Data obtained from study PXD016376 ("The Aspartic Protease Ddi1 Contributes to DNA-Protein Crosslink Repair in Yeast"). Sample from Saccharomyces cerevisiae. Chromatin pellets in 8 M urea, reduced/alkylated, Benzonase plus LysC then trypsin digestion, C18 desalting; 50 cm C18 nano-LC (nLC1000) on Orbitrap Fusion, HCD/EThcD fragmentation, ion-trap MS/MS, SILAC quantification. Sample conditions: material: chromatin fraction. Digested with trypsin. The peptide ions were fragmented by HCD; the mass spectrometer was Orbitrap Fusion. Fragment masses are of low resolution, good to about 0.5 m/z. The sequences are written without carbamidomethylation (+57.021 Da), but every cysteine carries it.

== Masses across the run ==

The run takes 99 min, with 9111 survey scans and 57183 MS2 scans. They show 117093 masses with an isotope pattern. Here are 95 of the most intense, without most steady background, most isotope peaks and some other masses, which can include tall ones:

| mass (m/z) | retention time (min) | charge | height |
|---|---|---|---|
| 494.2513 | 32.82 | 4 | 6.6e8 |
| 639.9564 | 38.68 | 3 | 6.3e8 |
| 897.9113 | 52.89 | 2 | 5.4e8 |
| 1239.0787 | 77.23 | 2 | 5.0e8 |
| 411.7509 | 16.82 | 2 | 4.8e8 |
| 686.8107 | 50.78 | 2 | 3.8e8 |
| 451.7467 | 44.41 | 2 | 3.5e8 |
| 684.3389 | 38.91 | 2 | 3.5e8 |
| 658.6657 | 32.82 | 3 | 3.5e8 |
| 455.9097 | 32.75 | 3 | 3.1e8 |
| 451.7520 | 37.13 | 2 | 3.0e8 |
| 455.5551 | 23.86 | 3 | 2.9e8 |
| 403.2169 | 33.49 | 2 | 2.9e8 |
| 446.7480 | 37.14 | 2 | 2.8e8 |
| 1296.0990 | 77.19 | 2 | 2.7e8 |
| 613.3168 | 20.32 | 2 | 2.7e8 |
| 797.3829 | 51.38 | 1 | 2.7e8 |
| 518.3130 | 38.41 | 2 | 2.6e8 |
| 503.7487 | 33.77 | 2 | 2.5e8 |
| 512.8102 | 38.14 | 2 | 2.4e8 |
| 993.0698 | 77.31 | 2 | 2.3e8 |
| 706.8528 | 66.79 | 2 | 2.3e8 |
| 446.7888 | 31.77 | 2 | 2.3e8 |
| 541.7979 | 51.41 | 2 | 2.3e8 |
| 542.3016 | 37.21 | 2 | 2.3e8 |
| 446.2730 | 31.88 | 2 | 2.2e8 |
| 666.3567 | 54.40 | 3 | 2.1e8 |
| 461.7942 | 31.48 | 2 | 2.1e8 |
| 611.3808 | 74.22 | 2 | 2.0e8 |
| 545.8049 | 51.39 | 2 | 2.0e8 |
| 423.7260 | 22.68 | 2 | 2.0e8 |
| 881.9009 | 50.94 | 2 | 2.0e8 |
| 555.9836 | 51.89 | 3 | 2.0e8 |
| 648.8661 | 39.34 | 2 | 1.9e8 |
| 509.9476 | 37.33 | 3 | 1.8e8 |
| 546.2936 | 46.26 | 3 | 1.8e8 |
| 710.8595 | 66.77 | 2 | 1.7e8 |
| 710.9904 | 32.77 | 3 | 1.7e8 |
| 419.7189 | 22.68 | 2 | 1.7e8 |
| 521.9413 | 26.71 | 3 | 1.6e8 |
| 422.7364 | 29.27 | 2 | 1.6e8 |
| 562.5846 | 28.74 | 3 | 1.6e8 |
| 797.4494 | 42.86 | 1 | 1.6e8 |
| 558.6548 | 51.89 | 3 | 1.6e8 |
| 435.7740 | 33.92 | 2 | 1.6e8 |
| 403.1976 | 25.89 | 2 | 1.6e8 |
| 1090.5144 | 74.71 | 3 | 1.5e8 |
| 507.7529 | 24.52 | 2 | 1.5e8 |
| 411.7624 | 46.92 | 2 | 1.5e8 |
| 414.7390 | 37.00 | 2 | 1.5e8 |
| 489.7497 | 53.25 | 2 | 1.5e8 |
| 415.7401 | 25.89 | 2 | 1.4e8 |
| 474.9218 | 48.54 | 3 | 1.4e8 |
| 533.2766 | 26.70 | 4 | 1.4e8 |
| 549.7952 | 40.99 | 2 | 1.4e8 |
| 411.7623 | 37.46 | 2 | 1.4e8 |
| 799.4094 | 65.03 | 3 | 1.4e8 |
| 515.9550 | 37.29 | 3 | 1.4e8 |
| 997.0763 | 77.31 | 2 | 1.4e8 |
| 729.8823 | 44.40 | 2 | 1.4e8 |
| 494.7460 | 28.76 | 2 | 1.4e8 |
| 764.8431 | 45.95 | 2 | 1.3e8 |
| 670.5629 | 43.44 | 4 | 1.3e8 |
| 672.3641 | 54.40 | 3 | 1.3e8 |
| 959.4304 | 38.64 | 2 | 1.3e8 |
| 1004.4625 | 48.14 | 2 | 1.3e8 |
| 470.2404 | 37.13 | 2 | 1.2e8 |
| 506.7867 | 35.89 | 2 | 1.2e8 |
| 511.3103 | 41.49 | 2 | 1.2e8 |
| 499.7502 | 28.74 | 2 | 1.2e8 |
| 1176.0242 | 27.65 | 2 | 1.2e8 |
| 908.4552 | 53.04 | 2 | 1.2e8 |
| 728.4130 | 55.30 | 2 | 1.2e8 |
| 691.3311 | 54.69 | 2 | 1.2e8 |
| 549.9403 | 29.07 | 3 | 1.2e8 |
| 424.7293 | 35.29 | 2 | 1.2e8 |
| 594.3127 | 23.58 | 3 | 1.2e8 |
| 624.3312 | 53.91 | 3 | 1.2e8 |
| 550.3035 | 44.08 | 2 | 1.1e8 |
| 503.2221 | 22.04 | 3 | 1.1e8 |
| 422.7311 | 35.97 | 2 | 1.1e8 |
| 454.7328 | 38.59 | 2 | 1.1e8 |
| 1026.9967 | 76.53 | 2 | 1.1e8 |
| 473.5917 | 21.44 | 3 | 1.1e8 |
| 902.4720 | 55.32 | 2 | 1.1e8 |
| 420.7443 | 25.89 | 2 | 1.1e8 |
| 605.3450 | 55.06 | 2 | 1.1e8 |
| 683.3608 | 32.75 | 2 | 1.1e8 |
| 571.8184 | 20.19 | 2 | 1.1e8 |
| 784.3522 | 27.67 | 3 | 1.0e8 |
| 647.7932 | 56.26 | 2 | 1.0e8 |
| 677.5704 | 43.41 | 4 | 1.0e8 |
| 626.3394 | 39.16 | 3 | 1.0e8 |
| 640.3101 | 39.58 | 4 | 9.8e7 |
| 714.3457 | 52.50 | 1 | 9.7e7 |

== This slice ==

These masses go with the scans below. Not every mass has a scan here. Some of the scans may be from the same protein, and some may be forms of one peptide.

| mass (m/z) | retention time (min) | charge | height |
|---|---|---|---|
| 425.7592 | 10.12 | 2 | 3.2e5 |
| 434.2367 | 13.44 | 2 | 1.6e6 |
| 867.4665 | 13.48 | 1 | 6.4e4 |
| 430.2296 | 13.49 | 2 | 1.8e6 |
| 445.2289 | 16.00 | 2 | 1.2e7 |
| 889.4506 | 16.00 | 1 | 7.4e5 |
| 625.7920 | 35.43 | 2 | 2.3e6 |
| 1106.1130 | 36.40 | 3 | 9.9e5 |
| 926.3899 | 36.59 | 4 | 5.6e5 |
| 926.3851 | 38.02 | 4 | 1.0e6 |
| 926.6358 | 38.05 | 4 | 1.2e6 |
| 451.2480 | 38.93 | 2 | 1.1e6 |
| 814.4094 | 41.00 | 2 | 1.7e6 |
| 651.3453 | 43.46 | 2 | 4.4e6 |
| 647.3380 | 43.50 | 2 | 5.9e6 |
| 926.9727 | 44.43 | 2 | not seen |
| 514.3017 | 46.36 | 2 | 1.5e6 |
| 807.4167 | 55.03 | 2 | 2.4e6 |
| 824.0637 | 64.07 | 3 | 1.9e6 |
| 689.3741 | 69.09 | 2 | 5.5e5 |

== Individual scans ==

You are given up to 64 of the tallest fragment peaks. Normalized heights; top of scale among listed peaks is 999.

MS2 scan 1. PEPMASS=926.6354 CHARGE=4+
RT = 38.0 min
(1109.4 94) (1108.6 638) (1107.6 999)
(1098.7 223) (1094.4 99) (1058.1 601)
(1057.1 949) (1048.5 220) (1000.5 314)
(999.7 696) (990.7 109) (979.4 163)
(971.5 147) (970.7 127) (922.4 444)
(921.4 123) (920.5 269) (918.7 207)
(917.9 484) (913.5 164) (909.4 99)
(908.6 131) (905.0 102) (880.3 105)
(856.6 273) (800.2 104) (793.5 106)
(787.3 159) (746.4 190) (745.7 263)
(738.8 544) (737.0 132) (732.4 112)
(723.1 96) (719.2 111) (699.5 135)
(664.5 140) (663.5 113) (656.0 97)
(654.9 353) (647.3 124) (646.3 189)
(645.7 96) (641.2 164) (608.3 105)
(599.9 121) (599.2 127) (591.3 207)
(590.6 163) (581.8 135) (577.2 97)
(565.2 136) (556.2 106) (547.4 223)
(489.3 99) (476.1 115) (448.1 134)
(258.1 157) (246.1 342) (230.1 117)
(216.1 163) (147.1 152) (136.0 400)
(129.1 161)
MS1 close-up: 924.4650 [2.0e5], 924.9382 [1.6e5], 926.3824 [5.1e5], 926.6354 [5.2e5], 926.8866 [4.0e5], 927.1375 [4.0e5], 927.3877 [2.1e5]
Annotation: 147.1 = y1; 246.1 = y2; 448.1 = y4; 577.2 = y5; 719.2 = y7; 856.6 = y15^2; 920.5 = y16^2; 999.7 = y18^2; 1057.1 = y19^2; 1107.6 = y20^2; 738.8 = y20^3; 258.1 = b2; 556.2 = b10^2; 599.9 = b11^2; 129.1 = y1-H2O; 880.3 = b8-NH3; 979.4 = b9-NH3; 1094.4 = b10-NH3; 230.1 = a2; 136.0 = immonium Y
Interpretation: QESQDHDGVDSQYTN[Deamidated]GTQNDDSERFEAAESDVK isolated at M+1 - probable
Source protein: Cell division control protein 3 (CDC3, P32457)

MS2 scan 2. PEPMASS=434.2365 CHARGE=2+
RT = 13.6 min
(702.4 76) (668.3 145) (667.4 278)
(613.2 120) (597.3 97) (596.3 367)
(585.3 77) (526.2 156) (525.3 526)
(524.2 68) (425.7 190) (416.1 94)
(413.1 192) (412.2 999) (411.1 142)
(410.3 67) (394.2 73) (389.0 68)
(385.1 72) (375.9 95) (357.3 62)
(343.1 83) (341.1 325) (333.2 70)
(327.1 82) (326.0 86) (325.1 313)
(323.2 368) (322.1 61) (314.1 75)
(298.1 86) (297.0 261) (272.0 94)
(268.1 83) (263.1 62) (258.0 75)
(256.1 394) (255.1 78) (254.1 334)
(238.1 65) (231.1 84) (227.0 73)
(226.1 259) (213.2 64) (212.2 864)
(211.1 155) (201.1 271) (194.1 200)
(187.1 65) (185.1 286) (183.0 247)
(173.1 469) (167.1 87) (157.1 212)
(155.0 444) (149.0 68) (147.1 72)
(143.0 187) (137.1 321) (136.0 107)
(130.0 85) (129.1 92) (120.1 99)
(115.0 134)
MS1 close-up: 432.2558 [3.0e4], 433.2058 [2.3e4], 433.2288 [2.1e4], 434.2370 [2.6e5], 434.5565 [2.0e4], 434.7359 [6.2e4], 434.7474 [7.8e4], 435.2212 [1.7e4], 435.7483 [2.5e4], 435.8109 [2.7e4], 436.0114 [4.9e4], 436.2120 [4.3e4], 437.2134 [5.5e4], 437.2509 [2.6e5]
Annotation: 155.0 = y1; 212.2 = y2; 341.1 = y3; 412.2 = y4; 525.3 = y5; 263.1 = y5^2; 596.3 = y6; 667.4 = y7; 201.1 = b2; 272.0 = b3; 343.1 = b4; 137.1 = y1-H2O; 194.1 = y2-H2O; 323.2 = y3-H2O; 394.2 = y4-H2O; 183.0 = b2-H2O; 254.1 = b3-H2O; 173.1 = a2; 413.1 = y4 M+1; 526.2 = y5 M+1; 597.3 = y6 M+1; 668.3 = y7 M+1
Interpretation: EAAAIAEGK[Label:13C(6)15N(2)] - confident
Source protein: Large ribosomal subunit protein eL8B (RPL8B, P29453)

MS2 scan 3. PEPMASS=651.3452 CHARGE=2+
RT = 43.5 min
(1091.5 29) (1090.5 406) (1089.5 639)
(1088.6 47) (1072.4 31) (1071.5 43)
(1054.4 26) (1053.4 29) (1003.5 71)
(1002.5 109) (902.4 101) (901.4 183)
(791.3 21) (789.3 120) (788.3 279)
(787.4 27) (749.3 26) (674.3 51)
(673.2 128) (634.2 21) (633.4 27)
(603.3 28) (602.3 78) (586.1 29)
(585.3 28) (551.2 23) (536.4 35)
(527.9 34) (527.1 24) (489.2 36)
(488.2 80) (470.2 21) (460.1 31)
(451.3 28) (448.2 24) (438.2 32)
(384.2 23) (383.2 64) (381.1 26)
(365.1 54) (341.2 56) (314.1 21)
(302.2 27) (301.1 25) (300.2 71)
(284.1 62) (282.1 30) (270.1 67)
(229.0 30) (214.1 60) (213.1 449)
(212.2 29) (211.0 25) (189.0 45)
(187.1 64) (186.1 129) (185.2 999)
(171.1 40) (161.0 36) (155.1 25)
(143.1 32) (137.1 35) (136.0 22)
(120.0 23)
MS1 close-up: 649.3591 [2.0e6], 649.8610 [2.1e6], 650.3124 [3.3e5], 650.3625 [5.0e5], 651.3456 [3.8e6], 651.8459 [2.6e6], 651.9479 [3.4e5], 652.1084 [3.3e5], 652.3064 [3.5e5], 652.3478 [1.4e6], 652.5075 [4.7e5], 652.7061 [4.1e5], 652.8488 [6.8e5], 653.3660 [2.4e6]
Annotation: 155.1 = y1; 270.1 = y2; 341.2 = y3; 488.2 = y4; 602.3 = y5; 673.2 = y6; 788.3 = y7; 901.4 = y8; 451.3 = y8^2; 1002.5 = y9; 1089.5 = y10; 213.1 = b2; 300.2 = b3; 137.1 = y1-H2O; 470.2 = y4-H2O; 585.3 = y5-NH3; 1071.5 = y10-H2O; 282.1 = b3-H2O; 383.2 = b4-H2O; 185.2 = a2; 120.0 = immonium F; 384.2 = b4-H2O M+1; 489.2 = y4 M+1; 603.3 = y5 M+1; 674.3 = y6 M+1; 789.3 = y7 M+1; 902.4 = y8 M+1; 1003.5 = y9 M+1; 1090.5 = y10 M+1
Interpretation: LVSTIDANFADK[Label:13C(6)15N(2)] - confident
Source protein: Large ribosomal subunit protein eL8B (RPL8B, P29453) (or a close relative)

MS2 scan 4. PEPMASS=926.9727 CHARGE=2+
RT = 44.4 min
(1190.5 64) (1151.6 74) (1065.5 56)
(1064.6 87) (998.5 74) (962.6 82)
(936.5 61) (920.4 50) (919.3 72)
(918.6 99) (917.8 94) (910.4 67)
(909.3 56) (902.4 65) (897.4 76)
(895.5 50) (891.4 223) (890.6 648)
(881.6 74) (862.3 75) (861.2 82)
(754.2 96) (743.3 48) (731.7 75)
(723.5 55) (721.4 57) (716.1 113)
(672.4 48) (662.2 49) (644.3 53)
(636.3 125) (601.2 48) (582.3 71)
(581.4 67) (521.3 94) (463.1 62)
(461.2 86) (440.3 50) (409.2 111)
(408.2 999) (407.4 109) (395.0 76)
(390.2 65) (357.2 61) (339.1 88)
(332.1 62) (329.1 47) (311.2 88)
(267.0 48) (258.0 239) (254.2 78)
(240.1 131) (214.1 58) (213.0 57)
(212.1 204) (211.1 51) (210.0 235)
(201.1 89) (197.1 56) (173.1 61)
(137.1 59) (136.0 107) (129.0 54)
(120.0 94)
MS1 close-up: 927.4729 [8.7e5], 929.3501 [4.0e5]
Annotation: 212.1 = y2; 311.2 = y3; 408.2 = y4; 521.3 = y5; 636.3 = y6; 936.5 = y9; 1064.6 = y11; 1151.6 = y12; 258.0 = b3; 357.2 = b4; 390.2 = y4-H2O; 240.1 = b3-H2O; 339.1 = b4-H2O; 440.3 = b5-H2O; 129.0 = a2; 329.1 = a4; 917.8 = precursor-H2O^2; 409.2 = y4 M+1; 1065.5 = y11 M+1
Interpretation: GVTVTDESGASNVDIPVGK[Label:13C(6)15N(2)] - confident
Source protein: Protein DOM34 (DOM34, P33309)

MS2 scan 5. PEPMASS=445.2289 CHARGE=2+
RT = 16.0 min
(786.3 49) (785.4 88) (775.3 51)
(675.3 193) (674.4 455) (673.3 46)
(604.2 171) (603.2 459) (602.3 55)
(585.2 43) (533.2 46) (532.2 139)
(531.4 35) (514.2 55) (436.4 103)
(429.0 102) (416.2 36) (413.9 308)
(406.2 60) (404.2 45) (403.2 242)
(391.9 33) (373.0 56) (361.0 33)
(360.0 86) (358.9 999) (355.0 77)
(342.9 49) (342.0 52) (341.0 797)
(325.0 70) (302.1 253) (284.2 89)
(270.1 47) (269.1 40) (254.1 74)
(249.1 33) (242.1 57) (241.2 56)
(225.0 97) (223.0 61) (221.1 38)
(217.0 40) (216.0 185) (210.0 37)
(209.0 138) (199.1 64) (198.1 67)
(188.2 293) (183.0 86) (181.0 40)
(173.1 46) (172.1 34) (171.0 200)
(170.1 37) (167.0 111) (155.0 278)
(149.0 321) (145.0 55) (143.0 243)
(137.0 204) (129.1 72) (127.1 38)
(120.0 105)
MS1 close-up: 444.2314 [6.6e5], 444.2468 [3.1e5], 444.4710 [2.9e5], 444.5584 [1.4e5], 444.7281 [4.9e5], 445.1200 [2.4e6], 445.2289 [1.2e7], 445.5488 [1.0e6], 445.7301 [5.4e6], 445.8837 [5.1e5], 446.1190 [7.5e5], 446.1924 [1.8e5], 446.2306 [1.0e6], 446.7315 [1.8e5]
Annotation: 155.0 = y1; 302.1 = y2; 403.2 = y3; 532.2 = y4; 603.2 = y5; 674.4 = y6; 775.3 = y7; 216.0 = b2; 137.0 = y1-H2O; 284.2 = y2-H2O; 514.2 = y4-H2O; 585.2 = y5-H2O; 198.1 = b2-H2O; 269.1 = b3-H2O; 270.1 = b3-NH3; 188.2 = a2; 436.4 = precursor-H2O^2; 120.0 = immonium F; 404.2 = y3 M+1; 533.2 = y4 M+1; 604.2 = y5 M+1; 675.3 = y6 M+1
Interpretation: NTAAETFK[Label:13C(6)15N(2)] - confident
Source protein: Large ribosomal subunit protein eL8B (RPL8B, P29453) (or a close relative)

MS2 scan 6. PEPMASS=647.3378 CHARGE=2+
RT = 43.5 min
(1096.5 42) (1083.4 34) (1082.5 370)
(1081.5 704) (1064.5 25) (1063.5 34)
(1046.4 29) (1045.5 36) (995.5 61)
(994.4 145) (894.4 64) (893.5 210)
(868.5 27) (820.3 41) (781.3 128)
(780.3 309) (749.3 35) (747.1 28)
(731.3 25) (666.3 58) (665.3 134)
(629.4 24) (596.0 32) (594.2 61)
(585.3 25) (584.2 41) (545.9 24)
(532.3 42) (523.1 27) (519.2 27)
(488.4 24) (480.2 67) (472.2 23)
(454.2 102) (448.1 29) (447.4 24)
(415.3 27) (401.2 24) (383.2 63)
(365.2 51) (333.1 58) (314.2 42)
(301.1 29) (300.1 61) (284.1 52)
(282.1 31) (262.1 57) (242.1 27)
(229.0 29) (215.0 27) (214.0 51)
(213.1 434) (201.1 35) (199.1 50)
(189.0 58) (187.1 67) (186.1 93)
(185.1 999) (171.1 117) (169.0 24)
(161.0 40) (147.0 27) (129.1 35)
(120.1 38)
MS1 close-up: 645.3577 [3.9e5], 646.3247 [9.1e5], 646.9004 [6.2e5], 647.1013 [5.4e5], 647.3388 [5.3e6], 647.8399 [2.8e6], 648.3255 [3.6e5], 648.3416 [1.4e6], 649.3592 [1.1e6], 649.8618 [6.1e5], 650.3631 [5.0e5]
Compared with scan 3, the neutral mass is about 8.01 Da lighter. Shared peaks include that scan's b2 and b3. Moved by the same mass: that scan's y1 to 147.0, y2 to 262.1, y3 to 333.1, y4 to 480.2, y5 to 594.2.
Annotation: 147.0 = y1; 262.1 = y2; 333.1 = y3; 480.2 = y4; 594.2 = y5; 665.3 = y6; 780.3 = y7; 893.5 = y8; 994.4 = y9; 1081.5 = y10; 213.1 = b2; 300.1 = b3; 401.2 = b4; 629.4 = b6; 129.1 = y1-H2O; 1063.5 = y10-H2O; 282.1 = b3-H2O; 383.2 = b4-H2O; 185.1 = a2; 120.1 = immonium F; 666.3 = y6 M+1; 781.3 = y7 M+1; 894.4 = y8 M+1; 995.5 = y9 M+1; 1082.5 = y10 M+1
Interpretation: LVSTIDANFADK - confident
Source protein: Large ribosomal subunit protein eL8B (RPL8B, P29453) (or a close relative)

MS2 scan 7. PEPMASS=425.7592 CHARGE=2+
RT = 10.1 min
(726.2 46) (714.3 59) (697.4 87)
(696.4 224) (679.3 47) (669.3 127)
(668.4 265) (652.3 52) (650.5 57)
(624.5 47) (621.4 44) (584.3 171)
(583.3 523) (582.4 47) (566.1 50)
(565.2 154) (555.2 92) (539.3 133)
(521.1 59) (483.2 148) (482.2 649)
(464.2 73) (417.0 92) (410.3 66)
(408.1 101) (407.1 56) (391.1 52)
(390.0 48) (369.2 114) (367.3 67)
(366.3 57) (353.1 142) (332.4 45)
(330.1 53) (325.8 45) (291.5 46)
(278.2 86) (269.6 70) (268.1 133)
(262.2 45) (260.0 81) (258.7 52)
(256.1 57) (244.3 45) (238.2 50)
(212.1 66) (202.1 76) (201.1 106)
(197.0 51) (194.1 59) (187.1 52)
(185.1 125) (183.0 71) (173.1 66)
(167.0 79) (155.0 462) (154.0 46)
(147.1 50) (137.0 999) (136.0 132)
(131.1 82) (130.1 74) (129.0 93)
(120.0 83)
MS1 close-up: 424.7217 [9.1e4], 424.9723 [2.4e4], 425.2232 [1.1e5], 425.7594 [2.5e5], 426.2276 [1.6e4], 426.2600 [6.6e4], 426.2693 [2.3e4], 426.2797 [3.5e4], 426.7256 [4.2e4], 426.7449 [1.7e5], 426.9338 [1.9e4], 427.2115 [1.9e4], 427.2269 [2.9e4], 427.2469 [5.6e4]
Annotation: 155.0 = y1; 367.3 = y3; 482.2 = y4; 583.3 = y5; 369.2 = b3; 696.4 = b6; 137.0 = y1-H2O; 464.2 = y4-H2O; 679.3 = b6-NH3; 555.2 = a5; 268.1 = b2 or y2; 565.2 = b5-H2O or y5-H2O; 417.0 = precursor-H2O^2; 483.2 = y4 M+1; 584.3 = y5 M+1; 697.4 = b6 M+1
Interpretation: R[Label:13C(6)15N(4)]TTDVLK[Label:13C(6)15N(2)] - confident
Source protein: Protein DOM34 (DOM34, P33309)

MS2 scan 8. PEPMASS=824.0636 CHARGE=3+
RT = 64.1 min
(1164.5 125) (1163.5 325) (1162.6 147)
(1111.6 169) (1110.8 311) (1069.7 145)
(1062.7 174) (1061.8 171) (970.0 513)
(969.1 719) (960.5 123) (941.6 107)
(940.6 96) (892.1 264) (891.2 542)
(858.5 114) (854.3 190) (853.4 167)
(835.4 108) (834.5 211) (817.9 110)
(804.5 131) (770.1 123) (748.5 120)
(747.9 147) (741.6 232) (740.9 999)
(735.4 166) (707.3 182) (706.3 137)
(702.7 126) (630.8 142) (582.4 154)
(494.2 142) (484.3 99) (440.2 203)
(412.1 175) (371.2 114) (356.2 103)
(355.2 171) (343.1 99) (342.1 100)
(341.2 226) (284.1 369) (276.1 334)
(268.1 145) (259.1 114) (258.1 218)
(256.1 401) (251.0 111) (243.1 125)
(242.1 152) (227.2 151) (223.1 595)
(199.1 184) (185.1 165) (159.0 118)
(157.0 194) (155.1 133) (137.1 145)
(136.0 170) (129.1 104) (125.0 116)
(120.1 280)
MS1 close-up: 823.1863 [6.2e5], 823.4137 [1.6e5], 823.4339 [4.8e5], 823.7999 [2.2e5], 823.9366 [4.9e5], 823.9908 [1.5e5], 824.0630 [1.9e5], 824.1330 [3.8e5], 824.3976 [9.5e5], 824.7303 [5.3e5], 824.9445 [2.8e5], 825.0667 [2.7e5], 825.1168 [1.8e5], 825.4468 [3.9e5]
Annotation: 155.1 = y1; 268.1 = y2; 770.1 = y13^2; 834.5 = y14^2; 891.2 = y15^2; 940.6 = y16^2; 969.1 = y17^2; 1110.8 = y19^2; 740.9 = y19^3; 251.0 = b2; 630.8 = b11^2; 223.1 = a2; 120.1 = immonium F; 136.0 = immonium Y; 159.0 = immonium W
Interpretation: SYPWGVIEVDNDNHSDFNLLK[Label:13C(6)15N(2)] - probable
Source protein: Cell division control protein 3 (CDC3, P32457)

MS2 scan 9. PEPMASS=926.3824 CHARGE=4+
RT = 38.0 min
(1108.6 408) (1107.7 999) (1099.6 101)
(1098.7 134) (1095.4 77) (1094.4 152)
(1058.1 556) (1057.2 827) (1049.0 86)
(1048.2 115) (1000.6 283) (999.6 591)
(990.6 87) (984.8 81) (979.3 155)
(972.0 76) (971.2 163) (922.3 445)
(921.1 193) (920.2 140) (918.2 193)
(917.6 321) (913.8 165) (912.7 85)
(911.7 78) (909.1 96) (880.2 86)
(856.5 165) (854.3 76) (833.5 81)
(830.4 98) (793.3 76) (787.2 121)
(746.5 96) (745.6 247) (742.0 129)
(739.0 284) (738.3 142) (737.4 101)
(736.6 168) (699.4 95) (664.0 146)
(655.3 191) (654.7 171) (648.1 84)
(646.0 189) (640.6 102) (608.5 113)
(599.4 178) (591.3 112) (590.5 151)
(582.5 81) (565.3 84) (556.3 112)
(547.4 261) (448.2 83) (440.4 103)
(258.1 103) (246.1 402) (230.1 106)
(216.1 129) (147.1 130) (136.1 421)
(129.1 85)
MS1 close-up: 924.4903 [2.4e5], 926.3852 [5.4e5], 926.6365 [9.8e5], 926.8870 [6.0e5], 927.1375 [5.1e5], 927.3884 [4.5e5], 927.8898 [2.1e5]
Annotation: 147.1 = y1; 246.1 = y2; 448.2 = y4; 648.1 = y6; 742.0 = y13^2; 856.5 = y15^2; 971.2 = y17^2; 999.6 = y18^2; 1057.2 = y19^2; 1107.7 = y20^2; 739.0 = y20^3; 793.3 = y21^3; 258.1 = b2; 556.3 = b10^2; 664.0 = b12^2; 745.6 = b13^2; 129.1 = y1-H2O; 880.2 = b8-NH3; 979.3 = b9-NH3; 1094.4 = b10-NH3; 230.1 = a2; 922.3 = precursor-H2O^4; 136.1 = immonium Y; 1095.4 = b10-NH3 M+1
Interpretation: QESQDHDGVDSQYTN[Deamidated]GTQNDDSERFEAAESDVK - probable
Source protein: Cell division control protein 3 (CDC3, P32457)

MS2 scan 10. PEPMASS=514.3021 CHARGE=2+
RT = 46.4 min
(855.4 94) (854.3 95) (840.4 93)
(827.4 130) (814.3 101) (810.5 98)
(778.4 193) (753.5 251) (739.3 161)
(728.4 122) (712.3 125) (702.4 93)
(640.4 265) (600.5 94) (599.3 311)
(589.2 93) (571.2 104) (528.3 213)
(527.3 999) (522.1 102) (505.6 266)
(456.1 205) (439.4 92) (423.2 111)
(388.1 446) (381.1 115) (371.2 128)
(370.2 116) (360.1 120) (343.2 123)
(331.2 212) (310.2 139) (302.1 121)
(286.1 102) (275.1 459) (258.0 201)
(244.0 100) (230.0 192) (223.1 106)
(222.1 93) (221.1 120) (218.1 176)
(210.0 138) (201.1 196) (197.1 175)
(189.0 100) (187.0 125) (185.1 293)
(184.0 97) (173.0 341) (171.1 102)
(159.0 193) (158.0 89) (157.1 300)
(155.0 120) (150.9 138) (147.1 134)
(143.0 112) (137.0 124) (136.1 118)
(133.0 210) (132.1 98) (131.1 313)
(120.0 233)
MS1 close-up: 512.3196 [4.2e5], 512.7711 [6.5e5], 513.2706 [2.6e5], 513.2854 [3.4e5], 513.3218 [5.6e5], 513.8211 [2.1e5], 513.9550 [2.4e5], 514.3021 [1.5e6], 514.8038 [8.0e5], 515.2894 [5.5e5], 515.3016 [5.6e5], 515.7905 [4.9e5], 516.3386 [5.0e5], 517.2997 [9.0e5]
Annotation: 147.1 = y1; 218.1 = y2; 331.2 = y3; 527.3 = y5; 640.4 = y6; 753.5 = y7; 275.1 = b2; 388.1 = b3; 810.5 = b7; 201.1 = y2-NH3; 258.0 = b2-NH3; 371.2 = b3-NH3; 133.0 = a1; 360.1 = a3; 528.3 = y5 M+1
Interpretation: CNLIPVIAK - confident
Source protein: Cell division control protein 3 (CDC3, P32457)

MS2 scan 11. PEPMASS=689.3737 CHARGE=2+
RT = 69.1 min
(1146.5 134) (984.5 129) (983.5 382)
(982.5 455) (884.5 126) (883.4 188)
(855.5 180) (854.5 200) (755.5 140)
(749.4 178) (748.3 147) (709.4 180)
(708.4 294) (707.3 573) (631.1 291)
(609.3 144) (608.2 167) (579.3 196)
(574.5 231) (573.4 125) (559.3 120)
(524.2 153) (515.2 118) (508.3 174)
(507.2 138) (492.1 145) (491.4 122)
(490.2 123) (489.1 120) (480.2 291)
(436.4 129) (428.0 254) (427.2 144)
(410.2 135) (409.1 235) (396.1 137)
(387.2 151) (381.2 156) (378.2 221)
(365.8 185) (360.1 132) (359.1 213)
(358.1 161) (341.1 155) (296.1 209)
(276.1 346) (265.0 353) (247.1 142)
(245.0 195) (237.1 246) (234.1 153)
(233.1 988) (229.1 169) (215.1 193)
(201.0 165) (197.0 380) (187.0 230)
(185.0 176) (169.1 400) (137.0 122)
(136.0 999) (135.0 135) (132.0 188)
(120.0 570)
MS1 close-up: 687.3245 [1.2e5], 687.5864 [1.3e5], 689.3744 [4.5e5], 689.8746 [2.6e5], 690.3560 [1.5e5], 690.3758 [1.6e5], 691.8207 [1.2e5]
Annotation: 132.0 = y1; 233.1 = y2; 396.1 = y3; 524.2 = y4; 197.0 = b2; 508.3 = b5; 579.3 = b6; 707.3 = b7; 854.5 = b8; 982.5 = b9; 215.1 = y2-H2O; 507.2 = y4-NH3; 276.1 = b3-H2O; 490.2 = b5-H2O; 169.1 = a2; 480.2 = a5; 378.2 = y3-H2O or b4-NH3; 120.0 = immonium F; 136.0 = immonium Y; 708.4 = b7 M+1
Interpretation: VPPTIAQFQYTL - confident
Source protein: Large ribosomal subunit protein eL8B (RPL8B, P29453) (or a close relative)

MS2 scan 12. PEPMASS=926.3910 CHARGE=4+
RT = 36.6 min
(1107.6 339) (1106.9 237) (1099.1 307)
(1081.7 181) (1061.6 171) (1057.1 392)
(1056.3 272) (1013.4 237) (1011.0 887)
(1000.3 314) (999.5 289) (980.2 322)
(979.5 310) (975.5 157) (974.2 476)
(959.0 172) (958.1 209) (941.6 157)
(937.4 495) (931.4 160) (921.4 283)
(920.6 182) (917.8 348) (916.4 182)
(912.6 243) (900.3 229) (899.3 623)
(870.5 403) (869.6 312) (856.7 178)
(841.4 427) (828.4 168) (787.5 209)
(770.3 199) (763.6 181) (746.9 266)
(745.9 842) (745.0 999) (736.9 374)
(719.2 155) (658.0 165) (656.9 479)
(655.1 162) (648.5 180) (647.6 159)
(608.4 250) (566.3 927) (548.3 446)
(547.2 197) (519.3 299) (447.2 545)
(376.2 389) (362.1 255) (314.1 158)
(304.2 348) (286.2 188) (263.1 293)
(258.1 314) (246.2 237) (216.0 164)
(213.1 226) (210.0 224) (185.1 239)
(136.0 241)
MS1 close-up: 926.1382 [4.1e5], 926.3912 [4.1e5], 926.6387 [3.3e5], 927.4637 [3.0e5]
Annotation: 246.2 = y2; 648.5 = y6; 719.2 = y7; 920.6 = y16^2; 999.5 = y18^2; 1106.9 = y20^2; 258.1 = b2; 136.0 = immonium Y
Interpretation: QESQDHDGVDSQYTNGTQNDDSERFEAAESDVK isolated at M+1 - likely
Source protein: Cell division control protein 3 (CDC3, P32457), if the peptide is right

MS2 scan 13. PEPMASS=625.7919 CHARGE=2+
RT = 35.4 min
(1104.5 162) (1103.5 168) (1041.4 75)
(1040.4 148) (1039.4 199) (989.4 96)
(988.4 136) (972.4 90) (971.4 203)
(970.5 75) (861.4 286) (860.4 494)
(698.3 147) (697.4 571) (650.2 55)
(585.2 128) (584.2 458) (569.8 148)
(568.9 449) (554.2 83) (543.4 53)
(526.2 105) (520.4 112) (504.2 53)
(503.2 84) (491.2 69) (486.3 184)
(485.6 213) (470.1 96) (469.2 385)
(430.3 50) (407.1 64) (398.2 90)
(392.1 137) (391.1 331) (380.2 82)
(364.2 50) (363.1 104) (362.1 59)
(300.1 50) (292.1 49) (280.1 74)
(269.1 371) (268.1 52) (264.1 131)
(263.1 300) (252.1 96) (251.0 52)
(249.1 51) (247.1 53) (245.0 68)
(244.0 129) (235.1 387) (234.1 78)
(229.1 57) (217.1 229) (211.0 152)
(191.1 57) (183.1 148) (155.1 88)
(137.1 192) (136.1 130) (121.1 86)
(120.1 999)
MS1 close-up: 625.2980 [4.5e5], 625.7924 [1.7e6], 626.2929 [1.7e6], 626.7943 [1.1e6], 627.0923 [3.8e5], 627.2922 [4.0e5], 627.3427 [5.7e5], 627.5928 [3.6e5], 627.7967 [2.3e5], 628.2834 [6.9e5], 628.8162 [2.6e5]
Annotation: 155.1 = y1; 269.1 = y2; 398.2 = y3; 469.2 = y4; 584.2 = y5; 697.4 = y6; 860.4 = y7; 988.4 = y8; 1103.5 = y9; 263.1 = b2; 391.1 = b3; 554.2 = b4; 137.1 = y1-H2O; 252.1 = y2-NH3; 380.2 = y3-H2O; 970.5 = y8-H2O; 650.2 = b5-NH3; 235.1 = a2; 363.1 = a3; 526.2 = a4; 136.1 = immonium Y; 470.1 = y4 M+1; 585.2 = y5 M+1; 698.3 = y6 M+1; 861.4 = y7 M+1; 989.4 = y8 M+1
Interpretation: FDQYLDAENK[Label:13C(6)15N(2)] - confident
Source protein: Cell division control protein 3 (CDC3, P32457)

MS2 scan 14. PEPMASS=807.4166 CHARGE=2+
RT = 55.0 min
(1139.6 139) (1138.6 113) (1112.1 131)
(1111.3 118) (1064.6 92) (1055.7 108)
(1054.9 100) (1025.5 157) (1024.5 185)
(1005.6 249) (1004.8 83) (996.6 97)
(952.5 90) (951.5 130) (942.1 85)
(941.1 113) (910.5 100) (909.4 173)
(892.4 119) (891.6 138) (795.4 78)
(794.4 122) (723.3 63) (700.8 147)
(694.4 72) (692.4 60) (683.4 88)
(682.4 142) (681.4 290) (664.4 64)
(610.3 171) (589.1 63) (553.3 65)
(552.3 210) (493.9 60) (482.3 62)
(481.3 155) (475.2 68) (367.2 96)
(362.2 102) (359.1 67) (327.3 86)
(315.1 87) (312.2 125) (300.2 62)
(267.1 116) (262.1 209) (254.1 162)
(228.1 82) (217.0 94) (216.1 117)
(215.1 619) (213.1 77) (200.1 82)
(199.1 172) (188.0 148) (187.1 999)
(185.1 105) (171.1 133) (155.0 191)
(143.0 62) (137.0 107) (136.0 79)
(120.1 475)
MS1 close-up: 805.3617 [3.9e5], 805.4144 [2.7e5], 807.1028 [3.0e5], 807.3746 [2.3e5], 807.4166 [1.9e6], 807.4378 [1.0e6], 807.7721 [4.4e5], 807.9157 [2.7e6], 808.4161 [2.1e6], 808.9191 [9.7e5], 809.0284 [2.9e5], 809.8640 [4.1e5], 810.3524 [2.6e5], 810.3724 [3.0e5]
Annotation: 155.0 = y1; 254.1 = y2; 367.2 = y3; 481.3 = y4; 552.3 = y5; 681.4 = y6; 794.4 = y7; 909.4 = y8; 1024.5 = y9; 1138.6 = y10; 215.1 = b2; 362.2 = b3; 137.0 = y1-H2O; 664.4 = y6-NH3; 187.1 = a2; 120.1 = immonium F; 482.3 = y4 M+1; 553.3 = y5 M+1; 682.4 = y6 M+1; 795.4 = y7 M+1; 910.5 = y8 M+1
Interpretation: TLFNNDDIEANLVK[Label:13C(6)15N(2)] - confident
Source protein: Cell division control protein 3 (CDC3, P32457)

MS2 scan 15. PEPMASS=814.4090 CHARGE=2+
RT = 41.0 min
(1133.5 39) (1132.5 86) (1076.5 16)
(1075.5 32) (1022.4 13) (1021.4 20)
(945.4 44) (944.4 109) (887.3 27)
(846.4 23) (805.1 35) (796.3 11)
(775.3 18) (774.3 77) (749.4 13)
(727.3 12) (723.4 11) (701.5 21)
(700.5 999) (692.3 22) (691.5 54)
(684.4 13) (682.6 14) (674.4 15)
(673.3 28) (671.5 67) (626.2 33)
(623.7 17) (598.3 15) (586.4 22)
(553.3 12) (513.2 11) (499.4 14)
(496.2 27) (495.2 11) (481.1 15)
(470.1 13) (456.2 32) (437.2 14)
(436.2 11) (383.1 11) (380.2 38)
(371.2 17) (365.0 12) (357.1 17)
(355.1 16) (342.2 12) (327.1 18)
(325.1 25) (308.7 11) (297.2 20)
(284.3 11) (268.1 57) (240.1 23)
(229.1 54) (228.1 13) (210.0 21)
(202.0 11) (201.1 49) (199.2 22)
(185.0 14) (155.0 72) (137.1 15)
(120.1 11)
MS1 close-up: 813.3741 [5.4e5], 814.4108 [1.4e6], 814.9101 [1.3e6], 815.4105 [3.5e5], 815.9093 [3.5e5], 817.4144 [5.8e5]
Annotation: 155.0 = y1; 586.4 = y5; 673.3 = y6; 774.3 = y7; 887.3 = y8; 944.4 = y9; 1075.5 = y10; 1132.5 = y11; 700.5 = y14^2; 229.1 = b2; 496.2 = b5; 201.1 = a2; 674.4 = y6 M+1; 775.3 = y7 M+1; 945.4 = y9 M+1; 1076.5 = y10 M+1; 1133.5 = y11 M+1
Interpretation: VEPGLGMGITSSQSEK[Label:13C(6)15N(2)] - confident
Source protein: Cell division control protein 3 (CDC3, P32457)

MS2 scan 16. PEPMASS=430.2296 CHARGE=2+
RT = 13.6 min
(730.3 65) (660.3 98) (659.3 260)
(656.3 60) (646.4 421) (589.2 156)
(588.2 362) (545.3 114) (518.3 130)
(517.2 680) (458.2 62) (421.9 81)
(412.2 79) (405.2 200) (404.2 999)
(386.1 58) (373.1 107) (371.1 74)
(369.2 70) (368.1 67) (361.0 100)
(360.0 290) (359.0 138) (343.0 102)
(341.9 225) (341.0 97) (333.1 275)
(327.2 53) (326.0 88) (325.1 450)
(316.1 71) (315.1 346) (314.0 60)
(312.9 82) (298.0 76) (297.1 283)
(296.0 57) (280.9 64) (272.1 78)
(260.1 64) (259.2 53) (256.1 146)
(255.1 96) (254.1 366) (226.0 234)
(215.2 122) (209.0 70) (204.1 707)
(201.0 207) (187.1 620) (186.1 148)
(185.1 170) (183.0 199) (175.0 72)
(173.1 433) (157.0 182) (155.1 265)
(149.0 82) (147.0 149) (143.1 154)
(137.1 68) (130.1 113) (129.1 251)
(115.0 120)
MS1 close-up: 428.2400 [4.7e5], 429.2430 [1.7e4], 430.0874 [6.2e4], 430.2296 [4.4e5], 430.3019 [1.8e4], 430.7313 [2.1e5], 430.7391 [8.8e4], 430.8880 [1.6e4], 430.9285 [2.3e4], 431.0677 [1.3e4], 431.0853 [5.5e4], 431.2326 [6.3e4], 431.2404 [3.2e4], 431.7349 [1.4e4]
Compared with scan 2, this peptide measures about 8.01 Da lighter. Shared peaks include scan 2's b2 and b3. Shifted by that mass: that scan's y1 to 147.0, y2 to 204.1, y3 to 333.1, y4 to 404.2, y5 to 517.2.
Annotation: 147.0 = y1; 204.1 = y2; 333.1 = y3; 404.2 = y4; 517.2 = y5; 259.2 = y5^2; 588.2 = y6; 659.3 = y7; 730.3 = y8; 201.0 = b2; 272.1 = b3; 656.3 = b7; 129.1 = y1-H2O; 187.1 = y2-NH3; 386.1 = y4-H2O; 183.0 = b2-H2O; 254.1 = b3-H2O; 325.1 = b4-H2O; 173.1 = a2; 315.1 = y3-H2O or a4; 405.2 = y4 M+1; 518.3 = y5 M+1; 589.2 = y6 M+1; 660.3 = y7 M+1
Interpretation: EAAAIAEGK - confident
Source protein: Large ribosomal subunit protein eL8B (RPL8B, P29453)

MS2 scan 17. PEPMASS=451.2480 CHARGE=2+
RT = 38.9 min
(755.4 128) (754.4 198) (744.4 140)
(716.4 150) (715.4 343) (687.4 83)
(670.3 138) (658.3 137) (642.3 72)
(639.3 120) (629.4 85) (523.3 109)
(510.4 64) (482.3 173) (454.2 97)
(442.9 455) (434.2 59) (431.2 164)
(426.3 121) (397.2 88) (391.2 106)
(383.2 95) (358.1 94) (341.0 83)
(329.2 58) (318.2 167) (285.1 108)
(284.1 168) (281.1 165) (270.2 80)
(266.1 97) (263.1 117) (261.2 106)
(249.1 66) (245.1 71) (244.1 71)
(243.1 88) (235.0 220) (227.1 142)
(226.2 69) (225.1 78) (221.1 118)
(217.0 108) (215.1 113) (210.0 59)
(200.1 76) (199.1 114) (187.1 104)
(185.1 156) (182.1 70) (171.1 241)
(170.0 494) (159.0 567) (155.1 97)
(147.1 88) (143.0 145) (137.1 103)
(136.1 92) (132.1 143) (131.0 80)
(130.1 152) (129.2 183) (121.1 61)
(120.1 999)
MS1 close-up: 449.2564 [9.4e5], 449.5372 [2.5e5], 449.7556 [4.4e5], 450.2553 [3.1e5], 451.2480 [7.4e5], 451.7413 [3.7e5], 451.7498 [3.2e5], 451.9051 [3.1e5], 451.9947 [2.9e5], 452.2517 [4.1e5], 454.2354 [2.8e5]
Annotation: 147.1 = y1; 261.2 = y2; 318.2 = y3; 431.2 = y4; 658.3 = y7; 715.4 = y8; 358.1 = b4; 243.1 = y2-H2O; 716.4 = y8 M+1
Interpretation: WGGGILGNK - confident
Source protein: Large ribosomal subunit protein eL8B (RPL8B, P29453) (or a close relative)

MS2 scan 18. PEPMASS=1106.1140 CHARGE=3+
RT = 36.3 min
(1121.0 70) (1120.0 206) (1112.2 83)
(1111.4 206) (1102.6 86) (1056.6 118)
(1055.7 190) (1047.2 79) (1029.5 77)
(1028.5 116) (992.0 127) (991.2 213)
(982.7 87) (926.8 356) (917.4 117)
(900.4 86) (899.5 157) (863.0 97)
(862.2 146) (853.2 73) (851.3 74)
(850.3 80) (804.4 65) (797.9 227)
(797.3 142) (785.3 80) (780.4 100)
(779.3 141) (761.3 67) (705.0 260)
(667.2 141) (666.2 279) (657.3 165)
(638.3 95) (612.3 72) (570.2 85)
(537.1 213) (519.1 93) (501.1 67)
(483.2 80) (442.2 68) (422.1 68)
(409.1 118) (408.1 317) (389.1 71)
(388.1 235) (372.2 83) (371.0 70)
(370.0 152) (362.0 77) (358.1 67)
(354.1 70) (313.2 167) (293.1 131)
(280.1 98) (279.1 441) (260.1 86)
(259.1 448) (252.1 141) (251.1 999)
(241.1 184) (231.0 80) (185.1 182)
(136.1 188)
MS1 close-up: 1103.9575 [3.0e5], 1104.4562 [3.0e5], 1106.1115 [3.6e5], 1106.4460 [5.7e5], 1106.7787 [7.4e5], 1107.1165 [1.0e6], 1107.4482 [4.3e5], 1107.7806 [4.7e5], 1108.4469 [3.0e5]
Annotation: 185.1 = y1; 313.2 = y2; 442.2 = y3; 570.2 = y4; 657.3 = y5; 785.3 = y6; 899.5 = y7; 1028.5 = y8; 705.0 = y12^2; 797.3 = y14^2; 926.8 = y16^2; 991.2 = y17^2; 1055.7 = y18^2; 279.1 = b2; 408.1 = b3; 537.1 = b4; 666.2 = b5; 779.3 = b6; 850.3 = b7; 917.4 = y16-H2O^2; 519.1 = b4-H2O; 761.3 = b6-H2O; 251.1 = a2; 862.2 = y15^2 or b14^2; 136.1 = immonium Y; 409.1 = b3 M+1; 667.2 = b5 M+1; 900.4 = y7 M+1; 1029.5 = y8 M+1
Interpretation: DYEEELANDQEEEEGQGEGHENQSQEQR[Label:13C(6)15N(4)] - confident
Source protein: Cell division control protein 3 (CDC3, P32457)

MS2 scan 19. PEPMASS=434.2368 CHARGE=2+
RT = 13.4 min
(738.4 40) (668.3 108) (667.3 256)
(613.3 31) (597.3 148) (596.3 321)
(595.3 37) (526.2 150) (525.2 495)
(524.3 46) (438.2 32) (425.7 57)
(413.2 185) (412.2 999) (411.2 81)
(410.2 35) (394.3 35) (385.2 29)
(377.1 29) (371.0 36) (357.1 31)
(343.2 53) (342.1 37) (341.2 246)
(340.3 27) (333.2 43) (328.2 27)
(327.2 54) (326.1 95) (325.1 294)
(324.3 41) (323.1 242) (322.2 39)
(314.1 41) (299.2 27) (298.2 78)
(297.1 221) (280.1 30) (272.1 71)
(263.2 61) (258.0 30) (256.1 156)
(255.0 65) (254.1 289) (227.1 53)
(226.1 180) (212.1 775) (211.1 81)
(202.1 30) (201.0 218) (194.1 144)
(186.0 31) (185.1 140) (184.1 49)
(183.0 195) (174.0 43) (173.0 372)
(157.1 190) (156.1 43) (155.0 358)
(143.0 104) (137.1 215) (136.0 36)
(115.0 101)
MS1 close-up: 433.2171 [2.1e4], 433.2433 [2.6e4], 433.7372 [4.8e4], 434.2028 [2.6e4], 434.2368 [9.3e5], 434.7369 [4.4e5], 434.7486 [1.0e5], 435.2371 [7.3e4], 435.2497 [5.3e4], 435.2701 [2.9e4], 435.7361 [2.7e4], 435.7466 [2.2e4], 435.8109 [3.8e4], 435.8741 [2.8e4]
The same precursor as scan 2 and at about the same time. Recurring here: that scan's b4, y1, y2, y3, y4, y5, y6 and y7.
Annotation: 155.0 = y1; 212.1 = y2; 341.2 = y3; 412.2 = y4; 525.2 = y5; 596.3 = y6; 667.3 = y7; 738.4 = y8; 201.0 = b2; 272.1 = b3; 343.2 = b4; 137.1 = y1-H2O; 194.1 = y2-H2O; 323.1 = y3-H2O; 183.0 = b2-H2O; 254.1 = b3-H2O; 325.1 = b4-H2O; 438.2 = b5-H2O; 173.0 = a2; 413.2 = y4 M+1; 526.2 = y5 M+1; 597.3 = y6 M+1; 668.3 = y7 M+1
Interpretation: EAAAIAEGK[Label:13C(6)15N(2)] - confident
Source protein: Large ribosomal subunit protein eL8B (RPL8B, P29453)

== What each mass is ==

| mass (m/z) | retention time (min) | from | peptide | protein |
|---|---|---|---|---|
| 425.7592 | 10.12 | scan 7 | R[Label:13C(6)15N(4)]TTDVLK[Label:13C(6)15N(2)] | DOM34 |
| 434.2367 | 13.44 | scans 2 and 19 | EAAAIAEGK[Label:13C(6)15N(2)] | RPL8B |
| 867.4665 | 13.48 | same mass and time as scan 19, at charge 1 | EAAAIAEGK[Label:13C(6)15N(2)] | RPL8B |
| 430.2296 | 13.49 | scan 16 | EAAAIAEGK | RPL8B |
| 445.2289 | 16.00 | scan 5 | NTAAETFK[Label:13C(6)15N(2)] | RPL8B (or a close relative) |
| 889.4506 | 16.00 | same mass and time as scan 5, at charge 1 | NTAAETFK[Label:13C(6)15N(2)] | RPL8B (or a close relative) |
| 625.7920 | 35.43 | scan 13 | FDQYLDAENK[Label:13C(6)15N(2)] | CDC3 |
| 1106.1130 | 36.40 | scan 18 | DYEEELANDQEEEEGQGEGHENQSQEQR[Label:13C(6)15N(4)] | CDC3 |
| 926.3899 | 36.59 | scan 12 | QESQDHDGVDSQYTNGTQNDDSERFEAAESDVK isolated at M+1 (uncertain) | CDC3, if the peptide is right |
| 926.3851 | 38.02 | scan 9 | QESQDHDGVDSQYTN[Deamidated]GTQNDDSERFEAAESDVK | CDC3 |
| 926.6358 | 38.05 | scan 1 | QESQDHDGVDSQYTN[Deamidated]GTQNDDSERFEAAESDVK isolated at M+1 | CDC3 |
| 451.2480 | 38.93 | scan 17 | WGGGILGNK | RPL8B (or a close relative) |
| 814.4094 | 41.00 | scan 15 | VEPGLGMGITSSQSEK[Label:13C(6)15N(2)] | CDC3 |
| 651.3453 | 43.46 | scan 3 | LVSTIDANFADK[Label:13C(6)15N(2)] | RPL8B (or a close relative) |
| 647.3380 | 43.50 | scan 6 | LVSTIDANFADK | RPL8B (or a close relative) |
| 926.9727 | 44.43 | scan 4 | GVTVTDESGASNVDIPVGK[Label:13C(6)15N(2)] | DOM34 |
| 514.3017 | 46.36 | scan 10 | CNLIPVIAK | CDC3 |
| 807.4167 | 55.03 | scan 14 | TLFNNDDIEANLVK[Label:13C(6)15N(2)] | CDC3 |
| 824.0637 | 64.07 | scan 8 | SYPWGVIEVDNDNHSDFNLLK[Label:13C(6)15N(2)] | CDC3 |
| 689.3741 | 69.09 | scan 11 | VPPTIAQFQYTL | RPL8B (or a close relative) |

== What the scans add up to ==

- Scans 1, 8, 9, 10, 13, 14, 15 and 18: 7 peptides of Cell division control protein 3 (CDC3, P32457). These scans cover residues 31-79, 138-179, 230-239, 279-287 and 361-381 of its 520 residues. Scan 12 may belong here too.
- Scans 2, 3, 5, 6, 11, 16, 17 and 19: 5 peptides of Large ribosomal subunit protein eL8B (RPL8B, P29453). These scans cover residues 71-82, 85-92, 112-120, 214-225 and 233-241 of its 256 residues. 4 of the peptides could also come from a close relative.
- Scans 4 and 7: 2 peptides of Protein DOM34 (DOM34, P33309). These scans cover residues 85-103 and 177-183 of its 386 residues.